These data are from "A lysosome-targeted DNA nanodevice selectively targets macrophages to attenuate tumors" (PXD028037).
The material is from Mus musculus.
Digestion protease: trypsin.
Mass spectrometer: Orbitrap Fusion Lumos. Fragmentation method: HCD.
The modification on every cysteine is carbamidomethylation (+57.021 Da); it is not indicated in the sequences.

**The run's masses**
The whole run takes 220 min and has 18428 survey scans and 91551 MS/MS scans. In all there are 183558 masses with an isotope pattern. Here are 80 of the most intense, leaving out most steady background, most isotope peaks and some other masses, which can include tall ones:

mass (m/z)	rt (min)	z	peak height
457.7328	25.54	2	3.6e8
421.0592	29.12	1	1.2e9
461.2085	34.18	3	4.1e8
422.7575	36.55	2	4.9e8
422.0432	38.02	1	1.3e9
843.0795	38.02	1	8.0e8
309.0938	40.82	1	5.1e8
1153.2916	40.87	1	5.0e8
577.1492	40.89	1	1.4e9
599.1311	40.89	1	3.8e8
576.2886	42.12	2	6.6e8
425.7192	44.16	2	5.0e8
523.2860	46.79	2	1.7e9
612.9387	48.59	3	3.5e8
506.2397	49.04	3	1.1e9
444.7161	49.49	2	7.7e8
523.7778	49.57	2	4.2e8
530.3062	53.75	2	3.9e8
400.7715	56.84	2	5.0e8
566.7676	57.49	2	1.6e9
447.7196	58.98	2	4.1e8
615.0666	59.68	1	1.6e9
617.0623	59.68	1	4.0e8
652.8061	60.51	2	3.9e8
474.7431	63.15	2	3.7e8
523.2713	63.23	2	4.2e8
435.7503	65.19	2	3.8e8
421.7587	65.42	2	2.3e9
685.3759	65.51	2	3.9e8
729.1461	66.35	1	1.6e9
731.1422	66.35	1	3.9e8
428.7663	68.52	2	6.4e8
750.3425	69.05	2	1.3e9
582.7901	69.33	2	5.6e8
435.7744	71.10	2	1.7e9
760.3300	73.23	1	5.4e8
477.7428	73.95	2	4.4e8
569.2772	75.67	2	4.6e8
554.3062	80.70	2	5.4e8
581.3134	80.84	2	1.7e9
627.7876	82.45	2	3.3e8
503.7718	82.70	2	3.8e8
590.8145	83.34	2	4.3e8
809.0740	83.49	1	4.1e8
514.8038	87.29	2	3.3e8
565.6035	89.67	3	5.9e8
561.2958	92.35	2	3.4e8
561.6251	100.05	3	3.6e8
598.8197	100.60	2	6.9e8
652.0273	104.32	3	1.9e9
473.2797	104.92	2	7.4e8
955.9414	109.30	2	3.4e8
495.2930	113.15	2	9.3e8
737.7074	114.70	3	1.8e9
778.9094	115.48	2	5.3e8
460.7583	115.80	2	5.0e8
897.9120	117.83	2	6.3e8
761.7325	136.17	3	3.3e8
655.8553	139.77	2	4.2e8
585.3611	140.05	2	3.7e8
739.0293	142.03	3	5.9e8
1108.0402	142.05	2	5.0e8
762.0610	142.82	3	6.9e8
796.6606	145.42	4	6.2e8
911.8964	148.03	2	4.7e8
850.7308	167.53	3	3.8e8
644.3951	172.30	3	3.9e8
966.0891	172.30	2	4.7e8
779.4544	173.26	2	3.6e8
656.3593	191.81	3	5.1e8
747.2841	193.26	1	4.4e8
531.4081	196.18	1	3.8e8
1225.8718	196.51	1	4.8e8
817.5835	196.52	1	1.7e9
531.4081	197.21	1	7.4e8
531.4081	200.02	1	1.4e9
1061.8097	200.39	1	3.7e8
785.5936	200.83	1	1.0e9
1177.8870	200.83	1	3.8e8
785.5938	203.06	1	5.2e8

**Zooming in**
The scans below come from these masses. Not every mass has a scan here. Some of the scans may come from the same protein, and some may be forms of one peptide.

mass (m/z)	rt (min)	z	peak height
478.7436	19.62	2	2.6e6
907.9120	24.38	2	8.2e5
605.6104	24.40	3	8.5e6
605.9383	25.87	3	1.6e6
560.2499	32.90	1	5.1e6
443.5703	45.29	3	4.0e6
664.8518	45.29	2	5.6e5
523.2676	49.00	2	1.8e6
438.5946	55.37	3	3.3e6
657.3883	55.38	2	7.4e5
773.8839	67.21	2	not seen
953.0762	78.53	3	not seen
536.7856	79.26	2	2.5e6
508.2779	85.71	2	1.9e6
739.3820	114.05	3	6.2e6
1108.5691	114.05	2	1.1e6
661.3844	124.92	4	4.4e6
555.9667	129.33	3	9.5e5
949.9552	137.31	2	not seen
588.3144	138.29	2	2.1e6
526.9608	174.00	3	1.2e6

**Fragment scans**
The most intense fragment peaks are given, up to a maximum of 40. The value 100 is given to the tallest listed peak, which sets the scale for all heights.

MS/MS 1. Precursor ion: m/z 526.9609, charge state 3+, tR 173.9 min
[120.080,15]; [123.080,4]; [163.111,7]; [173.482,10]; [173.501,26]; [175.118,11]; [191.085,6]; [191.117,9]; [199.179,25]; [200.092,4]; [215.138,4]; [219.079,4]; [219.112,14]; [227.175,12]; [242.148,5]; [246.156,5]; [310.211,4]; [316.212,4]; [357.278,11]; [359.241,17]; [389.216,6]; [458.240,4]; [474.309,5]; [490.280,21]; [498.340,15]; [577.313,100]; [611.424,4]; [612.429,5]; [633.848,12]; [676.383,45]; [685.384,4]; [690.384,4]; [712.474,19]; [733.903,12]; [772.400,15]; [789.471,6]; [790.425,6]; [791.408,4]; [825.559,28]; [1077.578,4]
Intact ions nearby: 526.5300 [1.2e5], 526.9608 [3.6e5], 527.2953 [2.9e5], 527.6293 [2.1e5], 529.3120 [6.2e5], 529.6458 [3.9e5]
What it could be:
1) FALGLSGGSLVSMLAR (confidence 99%)
Source protein: 6-phosphogluconolactonase (Pgls, Q9CQ60)
Peaks accounted for:
- y(5), 577.313
- y(6), 676.383
- y(4), 490.280
- y(3), 359.241
- Imm-F, 120.080
- b(9)-H2O, 772.400
- b(2), 219.112
- y(1), 175.118
- a(2), 191.117
- y(7), 789.471
- b(4), 389.216
- int. SM-CO, 191.085
- b(9), 790.425
- y(2), 246.156
- int. ALG, 242.148
- y(11), 1077.578
- int. SM, 219.079

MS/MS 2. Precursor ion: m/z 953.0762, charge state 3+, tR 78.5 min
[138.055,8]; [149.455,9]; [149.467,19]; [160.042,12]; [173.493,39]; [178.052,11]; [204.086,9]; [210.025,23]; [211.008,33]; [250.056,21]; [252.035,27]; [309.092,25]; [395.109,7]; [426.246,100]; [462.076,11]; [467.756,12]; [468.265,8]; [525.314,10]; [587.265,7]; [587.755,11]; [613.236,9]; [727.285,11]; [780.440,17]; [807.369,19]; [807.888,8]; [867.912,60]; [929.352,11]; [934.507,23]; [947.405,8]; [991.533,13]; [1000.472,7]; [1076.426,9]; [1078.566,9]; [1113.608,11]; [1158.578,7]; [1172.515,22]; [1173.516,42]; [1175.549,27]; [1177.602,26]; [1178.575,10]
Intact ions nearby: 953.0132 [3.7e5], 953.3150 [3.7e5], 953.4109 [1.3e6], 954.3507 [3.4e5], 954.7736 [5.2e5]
What it could be:
1) HCDSINSDFGSESGGGGDSGPGPSAVPGPR (confidence 90%)
Source protein: Serine/threonine-protein kinase Nek9 (Nek9, Q8K1R7)
Peaks accounted for:
- y(4), 426.246
- y(10), 934.507
- y(8), 780.440
- y(11), 991.533
- y(10)²⁺, 467.756
- b(8), 929.352
- b(6), 727.285
- y(5), 525.314
- y(12), 1078.566
- b(5), 613.236
- b(9), 1076.426
- prec-NH3³⁺, 947.405
- b(3)-H2O, 395.109

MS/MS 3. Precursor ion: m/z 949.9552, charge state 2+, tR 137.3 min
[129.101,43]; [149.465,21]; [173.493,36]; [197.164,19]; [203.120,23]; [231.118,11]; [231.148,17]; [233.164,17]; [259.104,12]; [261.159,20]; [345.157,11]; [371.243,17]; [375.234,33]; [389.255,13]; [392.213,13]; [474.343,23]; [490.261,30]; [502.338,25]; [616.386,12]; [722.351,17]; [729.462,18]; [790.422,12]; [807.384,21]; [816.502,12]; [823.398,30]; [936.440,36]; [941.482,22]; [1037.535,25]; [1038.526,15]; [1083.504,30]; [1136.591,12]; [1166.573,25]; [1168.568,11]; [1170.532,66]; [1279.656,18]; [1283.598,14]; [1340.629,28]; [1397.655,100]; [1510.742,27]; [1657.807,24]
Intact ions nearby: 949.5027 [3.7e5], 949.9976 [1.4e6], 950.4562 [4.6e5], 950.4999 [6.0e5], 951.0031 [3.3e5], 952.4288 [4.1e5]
What it could be:
1) MVNSGMLETITGCISTGK (confidence 90%)
Source protein: Serine/threonine-protein kinase RIO3 (Riok3, Q9DBU3)
Peaks accounted for:
- y(1)-H2O, 129.101
- y(8), 823.398
- y(11), 1166.573
- y(10), 1037.535
- a(2), 203.120
- y(12), 1279.656
- y(7), 722.351
- y(4), 392.213
- b(3), 345.157
- b(2), 231.118
Likely co-fragmented peptide: KLFIGGLSFETTDDSLR/2 at m/z 950.00, with y(3) 375.234, b(3) 389.255, y(4) 490.261, b(4) 502.338, b(6) 616.386, b(7) 729.462, y(7) 807.384, b(8) 816.502, y(10) 1170.532, y(12) 1340.629, y(13) 1397.655, y(14) 1510.742, y(15) 1657.807

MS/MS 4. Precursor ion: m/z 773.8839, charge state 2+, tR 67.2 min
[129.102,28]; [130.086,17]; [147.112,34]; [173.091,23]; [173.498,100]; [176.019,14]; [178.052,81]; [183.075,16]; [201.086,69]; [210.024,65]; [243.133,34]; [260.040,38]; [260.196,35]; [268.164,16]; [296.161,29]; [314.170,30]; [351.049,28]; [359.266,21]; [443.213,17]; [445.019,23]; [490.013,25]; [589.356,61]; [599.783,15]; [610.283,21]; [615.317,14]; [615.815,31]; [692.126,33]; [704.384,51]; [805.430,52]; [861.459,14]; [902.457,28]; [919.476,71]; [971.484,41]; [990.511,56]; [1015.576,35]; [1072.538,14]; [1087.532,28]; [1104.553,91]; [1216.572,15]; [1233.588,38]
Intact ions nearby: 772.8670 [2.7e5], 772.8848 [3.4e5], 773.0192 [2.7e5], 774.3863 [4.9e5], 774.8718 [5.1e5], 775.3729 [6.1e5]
What it could be:
1) EALENANTN[Deamidated]TEVLK (confidence 99%)
Source protein: Charged multivesicular body protein 4b (Chmp4b, Q9D8B3)
Peaks accounted for:
- y(10), 1104.553
- y(8), 919.476
- b(2), 201.086
- y(5), 589.356
- y(9), 990.511
- y(7), 805.430
- y(6), 704.384
- y(11), 1233.588
- y(2), 260.196
- y(1), 147.112
- int. LE, 243.133
- b(3), 314.170
- b(3)-H2O, 296.161
- y(1)-H2O, 129.102
- y(8)-NH3, 902.457
- y(10)-NH3, 1087.532
- a(2), 173.091
- b(6)-H2O, 610.283
- y(3), 359.266
- b(4), 443.213
- y(1)-NH3, 130.086
- b(2)-H2O, 183.075
- y(11)-NH3, 1216.572

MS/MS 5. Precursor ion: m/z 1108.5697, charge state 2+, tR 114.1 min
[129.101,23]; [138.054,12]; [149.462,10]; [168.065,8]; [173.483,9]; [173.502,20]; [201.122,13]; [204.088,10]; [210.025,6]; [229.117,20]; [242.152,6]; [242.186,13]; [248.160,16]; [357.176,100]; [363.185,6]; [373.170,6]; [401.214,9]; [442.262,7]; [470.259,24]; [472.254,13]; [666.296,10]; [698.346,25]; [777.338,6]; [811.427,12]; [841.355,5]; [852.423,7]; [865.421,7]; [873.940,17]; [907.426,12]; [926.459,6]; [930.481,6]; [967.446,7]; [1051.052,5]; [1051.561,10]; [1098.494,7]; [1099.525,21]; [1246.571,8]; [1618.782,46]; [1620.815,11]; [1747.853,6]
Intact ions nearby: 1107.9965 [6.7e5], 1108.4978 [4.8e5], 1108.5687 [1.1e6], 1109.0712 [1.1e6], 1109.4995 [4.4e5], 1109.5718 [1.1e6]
What it could be:
1) DLQIKPGESLEVIQSTDDTK (confidence 90%)
Source protein: FYN-binding protein 1 (Fyb1, O35601)
Peaks accounted for:
- b(3), 357.176
- y(15), 1618.782
- b(4), 470.259
- y(1)-H2O, 129.101
- b(2), 229.117
- y(16)²⁺, 873.940
- y(2), 248.160
- a(2), 201.122
- int. IK, 242.186
- y(8), 907.426
- y(6), 666.296
- y(19)²⁺ iso1, 1051.561
- a(4), 442.262
- y(16)-NH3²⁺, 865.421
- y(3), 363.185
- y(17)²⁺, 930.481
- y(19)²⁺, 1051.052

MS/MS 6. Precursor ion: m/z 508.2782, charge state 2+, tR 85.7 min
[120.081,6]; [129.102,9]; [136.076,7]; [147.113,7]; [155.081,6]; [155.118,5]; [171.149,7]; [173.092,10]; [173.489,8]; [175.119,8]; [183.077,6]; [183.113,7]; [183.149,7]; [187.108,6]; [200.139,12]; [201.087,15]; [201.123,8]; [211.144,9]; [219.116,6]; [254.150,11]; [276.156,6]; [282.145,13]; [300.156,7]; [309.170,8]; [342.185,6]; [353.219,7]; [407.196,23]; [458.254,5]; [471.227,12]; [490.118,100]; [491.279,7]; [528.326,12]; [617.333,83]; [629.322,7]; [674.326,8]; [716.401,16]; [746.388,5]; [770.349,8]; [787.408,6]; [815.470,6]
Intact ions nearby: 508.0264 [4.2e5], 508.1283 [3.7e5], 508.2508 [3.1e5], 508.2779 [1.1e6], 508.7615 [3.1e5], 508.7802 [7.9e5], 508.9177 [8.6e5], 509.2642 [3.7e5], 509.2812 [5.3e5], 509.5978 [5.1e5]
What it could be:
1) EAVVPIMEK (confidence 99%)
Source protein: Lysosomal thioesterase PPT2 (Ppt2, O35448)
Peaks accounted for:
- y(5), 617.333
- y(3), 407.196
- y(6), 716.401
- b(2), 201.087
- b(3)-H2O, 282.145
- int. PIME, 471.227
- a(2), 173.092
- y(1)-H2O, 129.102
- y(5)²⁺, 309.170
- b(3), 300.156
- y(1), 147.113
- y(7), 815.470
- y(2), 276.156
- b(2)-H2O, 183.077
- int. PIM, 342.185

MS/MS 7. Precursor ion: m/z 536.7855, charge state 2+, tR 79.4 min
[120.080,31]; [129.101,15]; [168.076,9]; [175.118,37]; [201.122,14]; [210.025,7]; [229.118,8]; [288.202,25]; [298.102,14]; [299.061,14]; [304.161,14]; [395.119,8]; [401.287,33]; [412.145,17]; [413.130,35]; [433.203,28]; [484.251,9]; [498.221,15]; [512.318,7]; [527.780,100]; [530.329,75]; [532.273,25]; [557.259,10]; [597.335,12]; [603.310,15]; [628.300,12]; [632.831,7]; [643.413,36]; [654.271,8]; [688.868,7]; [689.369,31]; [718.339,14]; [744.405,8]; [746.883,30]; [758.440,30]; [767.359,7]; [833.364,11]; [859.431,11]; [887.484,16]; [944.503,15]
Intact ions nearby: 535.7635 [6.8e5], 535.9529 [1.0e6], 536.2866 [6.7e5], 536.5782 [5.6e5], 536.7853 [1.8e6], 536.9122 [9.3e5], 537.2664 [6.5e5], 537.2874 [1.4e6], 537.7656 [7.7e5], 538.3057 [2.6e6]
What it could be:
1) QGEDIEIIR (confidence 99%)
Source protein: FYN-binding protein 1 (Fyb1, O35601)
Peaks accounted for:
- prec-H2O²⁺, 527.780
- y(4), 530.329
- y(1), 175.118
- y(5), 643.413
- b(4)-NH3, 413.130
- y(3), 401.287
- y(6), 758.440
- y(2), 288.202
- b(4)-H2O, 412.145
- y(7), 887.484
- y(8), 944.503
- b(3)-NH3, 298.102
- int. DI-CO, 201.122
- b(2)-H2O, 168.076
- int. DI, 229.118
- b(6)-H2O, 654.271
- y(4)-H2O, 512.318
- b(7)-H2O, 767.359

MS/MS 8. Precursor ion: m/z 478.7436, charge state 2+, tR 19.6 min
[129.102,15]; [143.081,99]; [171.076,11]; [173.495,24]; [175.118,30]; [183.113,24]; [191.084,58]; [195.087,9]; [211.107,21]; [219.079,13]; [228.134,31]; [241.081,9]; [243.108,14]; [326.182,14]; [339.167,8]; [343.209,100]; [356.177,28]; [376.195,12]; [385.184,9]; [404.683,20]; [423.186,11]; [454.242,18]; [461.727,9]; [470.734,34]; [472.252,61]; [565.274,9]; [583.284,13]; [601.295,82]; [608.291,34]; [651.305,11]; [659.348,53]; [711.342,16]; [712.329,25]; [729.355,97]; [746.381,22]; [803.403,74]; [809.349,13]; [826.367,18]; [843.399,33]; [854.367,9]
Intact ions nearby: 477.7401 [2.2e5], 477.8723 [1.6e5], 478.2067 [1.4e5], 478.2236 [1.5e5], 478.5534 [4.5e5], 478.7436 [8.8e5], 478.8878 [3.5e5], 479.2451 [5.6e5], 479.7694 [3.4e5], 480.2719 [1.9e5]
What it could be:
1) LNQEEPAR (confidence 99%)
Source protein: FYN-binding protein 1 (Fyb1, O35601)
Peaks accounted for:
- y(3), 343.209
- y(6), 729.355
- y(5), 601.295
- y(4), 472.252
- y(7), 843.399
- b(2), 228.134
- y(1), 175.118
- y(6)-H2O²⁺, 356.177
- y(6)-NH3, 712.329
- b(2)-NH3, 211.107
- y(4)-H2O, 454.242
- y(7)-NH3, 826.367
- int. NQ, 243.108
- y(3)-NH3, 326.182
- y(5)-H2O, 583.284
- b(3)-NH3, 339.167
Likely co-fragmented peptide: SMSSTHGSPSVNSR/3 at m/z 478.55, with b(2) 219.079, y(3) 376.195, y(6) 659.348, y(7) 746.381, y(8) 803.403

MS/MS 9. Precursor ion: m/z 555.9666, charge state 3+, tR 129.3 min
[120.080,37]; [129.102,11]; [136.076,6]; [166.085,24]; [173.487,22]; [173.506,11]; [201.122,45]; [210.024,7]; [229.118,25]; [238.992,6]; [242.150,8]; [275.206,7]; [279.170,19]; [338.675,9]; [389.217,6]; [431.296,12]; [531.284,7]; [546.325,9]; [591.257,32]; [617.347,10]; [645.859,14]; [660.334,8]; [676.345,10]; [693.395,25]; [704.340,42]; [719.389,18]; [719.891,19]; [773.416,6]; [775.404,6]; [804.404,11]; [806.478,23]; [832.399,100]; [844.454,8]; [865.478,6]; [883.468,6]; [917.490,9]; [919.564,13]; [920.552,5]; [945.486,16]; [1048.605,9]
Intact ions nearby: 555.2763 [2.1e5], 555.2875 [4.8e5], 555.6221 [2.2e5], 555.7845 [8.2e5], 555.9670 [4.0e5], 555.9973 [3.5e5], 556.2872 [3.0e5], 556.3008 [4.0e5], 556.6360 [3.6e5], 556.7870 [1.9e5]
What it could be:
1) VEFGGGAELLFDGVKK (confidence 99%)
Source protein: Ubiquitin-related modifier 1 (Urm1, Q9D2P4)
Peaks accounted for:
- a(2), 201.122
- Imm-F, 120.080
- y(6), 693.395
- b(2), 229.118
- y(7), 806.478
- y(14)²⁺ iso1, 719.891
- y(14)²⁺, 719.389
- y(13)²⁺, 645.859
- y(8), 919.564
- y(4), 431.296
- y(1)-H2O, 129.102
- y(12)²⁺, 617.347
- y(9), 1048.605
- y(5), 546.325
- y(2), 275.206
- y(15)-NH3²⁺, 775.404

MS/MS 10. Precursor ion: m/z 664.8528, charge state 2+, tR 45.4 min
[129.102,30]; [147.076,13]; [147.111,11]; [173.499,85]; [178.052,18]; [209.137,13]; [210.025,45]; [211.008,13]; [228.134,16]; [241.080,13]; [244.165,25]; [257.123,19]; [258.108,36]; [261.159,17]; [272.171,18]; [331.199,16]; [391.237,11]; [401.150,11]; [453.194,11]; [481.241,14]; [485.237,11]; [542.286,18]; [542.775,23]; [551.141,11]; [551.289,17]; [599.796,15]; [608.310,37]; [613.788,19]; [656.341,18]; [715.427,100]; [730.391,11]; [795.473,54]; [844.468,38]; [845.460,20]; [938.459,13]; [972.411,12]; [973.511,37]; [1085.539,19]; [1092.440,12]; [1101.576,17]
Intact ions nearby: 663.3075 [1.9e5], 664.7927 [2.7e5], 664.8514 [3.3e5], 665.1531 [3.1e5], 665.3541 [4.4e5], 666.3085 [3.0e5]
Against scan 8, this peptide measures about 372.22 Da heavier. Recurring here: scan 8's b(2). Moved by the same mass: that scan's y(3) to 715.427 (y(6) here), y(4) to 844.468 (y(7) here), y(5) to 973.511 (y(8) here), y(6) to 1101.576 (y(9) here).
What it could be:
1) LNQEEPARFPK (confidence 99%)
Source protein: FYN-binding protein 1 (Fyb1, O35601)
Peaks accounted for:
- y(6), 715.427
- y(7), 844.468
- y(8), 973.511
- y(10)²⁺, 608.310
- int. QE, 258.108
- y(1)-H2O, 129.102
- y(2), 244.165
- y(9)-NH3²⁺, 542.775
- b(9), 1085.539
- y(9)-H2O²⁺, 542.286
- prec-NH3²⁺, 656.341
- y(9), 1101.576
- y(9)²⁺, 551.289
- b(2), 228.134
- y(10)-NH3²⁺, 599.796
- b(8), 938.459
- b(4), 485.237
- y(1), 147.111
- y(3), 391.237

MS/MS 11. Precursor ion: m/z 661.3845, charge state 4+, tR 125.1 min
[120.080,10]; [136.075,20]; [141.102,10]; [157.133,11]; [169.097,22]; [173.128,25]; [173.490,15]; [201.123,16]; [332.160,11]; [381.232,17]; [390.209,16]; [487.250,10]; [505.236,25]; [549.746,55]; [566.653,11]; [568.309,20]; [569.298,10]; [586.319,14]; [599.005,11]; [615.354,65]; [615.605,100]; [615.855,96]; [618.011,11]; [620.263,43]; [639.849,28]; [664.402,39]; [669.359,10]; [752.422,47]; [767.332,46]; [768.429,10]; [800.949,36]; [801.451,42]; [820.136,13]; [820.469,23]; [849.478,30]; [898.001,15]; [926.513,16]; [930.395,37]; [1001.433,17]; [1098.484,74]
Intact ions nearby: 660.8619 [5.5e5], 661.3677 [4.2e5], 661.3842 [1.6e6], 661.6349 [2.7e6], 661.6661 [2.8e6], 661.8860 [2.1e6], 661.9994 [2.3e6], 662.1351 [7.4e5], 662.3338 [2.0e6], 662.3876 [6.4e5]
What it could be:
1) ALPPLSVLGPPPPKPNRPPNVDLTR (confidence 90%)
Source protein: FYN-binding protein 1 (Fyb1, O35601)
Peaks accounted for:
- y(23)⁴⁺ iso1, 615.605
- y(23)⁴⁺ iso2, 615.855
- y(23)⁴⁺, 615.354
- y(13)²⁺, 752.422
- y(14)²⁺ iso1, 801.451
- y(14)²⁺, 800.949
- y(15)²⁺, 849.478
- y(11)²⁺, 639.849
- y(23)³⁺ iso1, 820.469
- y(17)²⁺, 926.513
- y(16)²⁺, 898.001
- y(5)-NH3, 586.319
- y(23)³⁺, 820.136
- y(17)³⁺, 618.011
- y(16)³⁺, 599.005
- y(15)³⁺, 566.653
- a(2), 157.133
- y(4)-NH3, 487.250

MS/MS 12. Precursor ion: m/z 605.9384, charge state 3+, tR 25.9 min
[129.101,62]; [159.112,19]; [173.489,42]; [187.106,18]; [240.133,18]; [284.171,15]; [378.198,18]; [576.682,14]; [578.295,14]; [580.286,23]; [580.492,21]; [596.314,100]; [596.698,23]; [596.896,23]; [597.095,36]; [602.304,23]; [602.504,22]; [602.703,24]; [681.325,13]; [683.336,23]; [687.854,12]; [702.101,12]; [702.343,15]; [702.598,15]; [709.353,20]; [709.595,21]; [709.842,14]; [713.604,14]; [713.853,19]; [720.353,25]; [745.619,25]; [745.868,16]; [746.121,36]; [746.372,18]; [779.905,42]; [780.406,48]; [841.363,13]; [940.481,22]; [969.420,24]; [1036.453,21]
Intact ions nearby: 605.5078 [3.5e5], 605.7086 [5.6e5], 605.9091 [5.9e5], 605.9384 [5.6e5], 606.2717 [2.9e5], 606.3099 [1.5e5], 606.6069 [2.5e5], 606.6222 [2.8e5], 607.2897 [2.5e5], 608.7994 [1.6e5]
What it could be:
1) VSESDN[Deamidated]NEGSSLPSQHK (confidence 40%)
2) VSESDNN[Deamidated]EGSSLPSQHK (confidence 35%)
Too few site-determining ions to place the modification firmly.
Source protein: FYN-binding protein 1 (Fyb1, O35601), if the peptide is right
Peaks accounted for (first sequence):
- y(5), 596.314
- y(1)-H2O, 129.101
- y(9), 940.481
- a(2), 159.112
- b(2), 187.106
- y(2), 284.171
- y(5)-H2O, 578.295

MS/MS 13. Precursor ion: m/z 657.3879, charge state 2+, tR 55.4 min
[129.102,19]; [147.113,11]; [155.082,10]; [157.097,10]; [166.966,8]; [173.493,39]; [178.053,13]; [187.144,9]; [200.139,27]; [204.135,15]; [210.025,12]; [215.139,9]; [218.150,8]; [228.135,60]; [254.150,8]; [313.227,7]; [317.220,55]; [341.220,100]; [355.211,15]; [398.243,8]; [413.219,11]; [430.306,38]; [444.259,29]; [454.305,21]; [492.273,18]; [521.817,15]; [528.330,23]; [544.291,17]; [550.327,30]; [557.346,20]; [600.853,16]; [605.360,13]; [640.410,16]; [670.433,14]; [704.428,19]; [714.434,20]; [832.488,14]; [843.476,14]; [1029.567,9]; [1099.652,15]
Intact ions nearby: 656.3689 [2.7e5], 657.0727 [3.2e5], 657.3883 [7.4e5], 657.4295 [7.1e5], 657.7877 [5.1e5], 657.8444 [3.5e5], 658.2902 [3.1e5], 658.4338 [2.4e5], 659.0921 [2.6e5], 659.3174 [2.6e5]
What it could be:
1) LTGPIQVIHHAK (confidence 99%)
Source protein: FYN-binding protein 1 (Fyb1, O35601)
Peaks accounted for:
- int. IQV, 341.220
- y(10)²⁺, 550.327
- y(2)-H2O, 200.139
- int. IQVI, 454.305
- y(1)-H2O, 129.102
- y(6), 704.428
- y(4), 492.273
- y(11)²⁺, 600.853
- y(10), 1099.652
- y(9)²⁺, 521.817
- y(3), 355.211
- y(7), 832.488
- y(5), 605.360
- y(1), 147.113
- a(2), 187.144
- b(2), 215.139
- b(3)-H2O, 254.150
- y(2), 218.150

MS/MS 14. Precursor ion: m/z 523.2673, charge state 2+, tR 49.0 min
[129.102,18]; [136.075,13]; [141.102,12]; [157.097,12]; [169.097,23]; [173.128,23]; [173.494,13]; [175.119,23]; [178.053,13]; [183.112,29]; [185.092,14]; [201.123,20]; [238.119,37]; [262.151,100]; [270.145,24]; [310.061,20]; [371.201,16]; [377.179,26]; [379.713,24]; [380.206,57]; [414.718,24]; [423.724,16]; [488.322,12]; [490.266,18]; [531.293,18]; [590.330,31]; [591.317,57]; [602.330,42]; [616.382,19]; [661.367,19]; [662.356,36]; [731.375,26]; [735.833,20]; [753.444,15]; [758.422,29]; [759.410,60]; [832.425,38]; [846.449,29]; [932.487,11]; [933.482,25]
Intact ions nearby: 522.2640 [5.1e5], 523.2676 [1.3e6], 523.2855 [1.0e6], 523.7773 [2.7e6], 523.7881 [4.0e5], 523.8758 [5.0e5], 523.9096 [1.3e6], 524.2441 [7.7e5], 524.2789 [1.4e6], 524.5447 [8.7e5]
What it could be:
1) GGVTEALNER (confidence 90%)
Source protein: Serine/threonine-protein kinase RIO3 (Riok3, Q9DBU3)
Peaks accounted for:
- y(5), 602.330
- y(7), 832.425
- y(6), 731.375
- y(1), 175.119
- y(4), 531.293

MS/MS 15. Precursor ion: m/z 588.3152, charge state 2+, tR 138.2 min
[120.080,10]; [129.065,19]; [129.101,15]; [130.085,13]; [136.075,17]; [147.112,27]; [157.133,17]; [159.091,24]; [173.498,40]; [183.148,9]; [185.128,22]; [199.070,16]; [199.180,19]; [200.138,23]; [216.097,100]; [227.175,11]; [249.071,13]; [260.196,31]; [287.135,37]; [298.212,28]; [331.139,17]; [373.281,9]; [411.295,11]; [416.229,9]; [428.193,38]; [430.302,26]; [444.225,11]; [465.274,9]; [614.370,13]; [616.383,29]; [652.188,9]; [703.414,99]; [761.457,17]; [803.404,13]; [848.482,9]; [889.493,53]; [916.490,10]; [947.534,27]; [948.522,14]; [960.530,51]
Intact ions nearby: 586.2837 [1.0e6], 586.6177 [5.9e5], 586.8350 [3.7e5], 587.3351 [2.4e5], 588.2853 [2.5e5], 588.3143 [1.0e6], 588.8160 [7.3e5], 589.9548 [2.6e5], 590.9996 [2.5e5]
What it could be:
1) TNAWSWGILK (confidence 99%)
Source protein: FYN-binding protein 1 (Fyb1, O35601)
Peaks accounted for:
- b(2), 216.097
- y(6), 703.414
- y(7), 889.493
- y(8), 960.530
- b(3), 287.135
- y(2), 260.196
- y(5), 616.383
- y(1), 147.112
- y(4), 430.302
- Imm-W, 159.091
- int. IL-CO, 199.180
- int. SWG, 331.139
- b(2)-NH3, 199.070
- y(1)-H2O, 129.101
- y(1)-NH3, 130.085
- int. IL, 227.175
- int. SWGI, 444.225
- y(3), 373.281

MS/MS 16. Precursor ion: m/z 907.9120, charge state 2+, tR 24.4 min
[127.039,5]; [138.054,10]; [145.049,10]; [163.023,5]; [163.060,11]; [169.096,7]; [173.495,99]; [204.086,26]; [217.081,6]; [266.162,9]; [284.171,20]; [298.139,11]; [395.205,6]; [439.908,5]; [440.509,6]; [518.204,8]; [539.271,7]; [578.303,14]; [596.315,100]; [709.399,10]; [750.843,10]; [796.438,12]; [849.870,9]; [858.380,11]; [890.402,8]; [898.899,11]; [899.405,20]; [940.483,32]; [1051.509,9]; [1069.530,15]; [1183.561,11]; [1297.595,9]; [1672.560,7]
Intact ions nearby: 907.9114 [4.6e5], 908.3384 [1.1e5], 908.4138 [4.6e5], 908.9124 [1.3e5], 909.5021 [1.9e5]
What it could be:
1) VSESDNNEGSSLPSQHK (confidence 99%)
Source protein: FYN-binding protein 1 (Fyb1, O35601)
Peaks accounted for:
- y(5), 596.315
- y(9), 940.483
- prec-NH3²⁺, 899.405
- y(2), 284.171
- y(10), 1069.530
- y(5)-H2O, 578.303
- y(7), 796.438
- b(3)-H2O, 298.139
- y(16)²⁺, 858.380
- y(11), 1183.561
- prec-H2O²⁺, 898.899
- y(6), 709.399
- y(16)-NH3²⁺, 849.870
- y(2)-H2O, 266.162
- y(10)-H2O, 1051.509
- y(12), 1297.595
- b(5), 518.204
- b(2)-H2O, 169.096
- int. SE, 217.081
- y(3)-NH3, 395.205

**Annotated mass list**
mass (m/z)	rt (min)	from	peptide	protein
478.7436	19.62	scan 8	LNQEEPAR	Fyb1
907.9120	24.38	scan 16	VSESDNNEGSSLPSQHK	Fyb1
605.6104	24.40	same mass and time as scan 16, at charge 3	VSESDNNEGSSLPSQHK	Fyb1
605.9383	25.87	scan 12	VSESDN[Deamidated]NEGSSLPSQHK (only a guess)	Fyb1, if the peptide is right
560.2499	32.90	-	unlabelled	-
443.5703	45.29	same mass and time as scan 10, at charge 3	LNQEEPARFPK	Fyb1
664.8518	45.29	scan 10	LNQEEPARFPK	Fyb1
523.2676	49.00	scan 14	GGVTEALNER	Riok3
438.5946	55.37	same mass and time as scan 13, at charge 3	LTGPIQVIHHAK	Fyb1
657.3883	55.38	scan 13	LTGPIQVIHHAK	Fyb1
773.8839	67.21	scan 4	EALENANTN[Deamidated]TEVLK	Chmp4b
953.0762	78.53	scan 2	HCDSINSDFGSESGGGGDSGPGPSAVPGPR	Nek9
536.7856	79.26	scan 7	QGEDIEIIR	Fyb1
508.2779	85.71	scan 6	EAVVPIMEK	Ppt2
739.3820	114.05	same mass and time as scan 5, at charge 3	DLQIKPGESLEVIQSTDDTK	Fyb1
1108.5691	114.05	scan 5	DLQIKPGESLEVIQSTDDTK	Fyb1
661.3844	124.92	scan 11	ALPPLSVLGPPPPKPNRPPNVDLTR	Fyb1
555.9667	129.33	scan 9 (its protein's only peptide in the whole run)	VEFGGGAELLFDGVKK	Urm1 (rests on one peptide)
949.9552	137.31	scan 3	MVNSGMLETITGCISTGK	Riok3
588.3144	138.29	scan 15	TNAWSWGILK	Fyb1
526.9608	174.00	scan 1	FALGLSGGSLVSMLAR	Pgls

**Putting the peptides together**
- Scans 3 and 14: 2 peptides of Serine/threonine-protein kinase RIO3 (Riok3, Q9DBU3). These scans cover residues 244-261 and 453-462 of its 519 residues.
- Scans 5, 7, 8, 10, 11, 13, 15 and 16: 8 peptides of FYN-binding protein 1 (Fyb1, O35601). These scans cover residues 294-304, 334-358, 494-505, 521-529, 635-644, 662-678 and 762-781 of its 819 residues. Scan 12 may belong here too.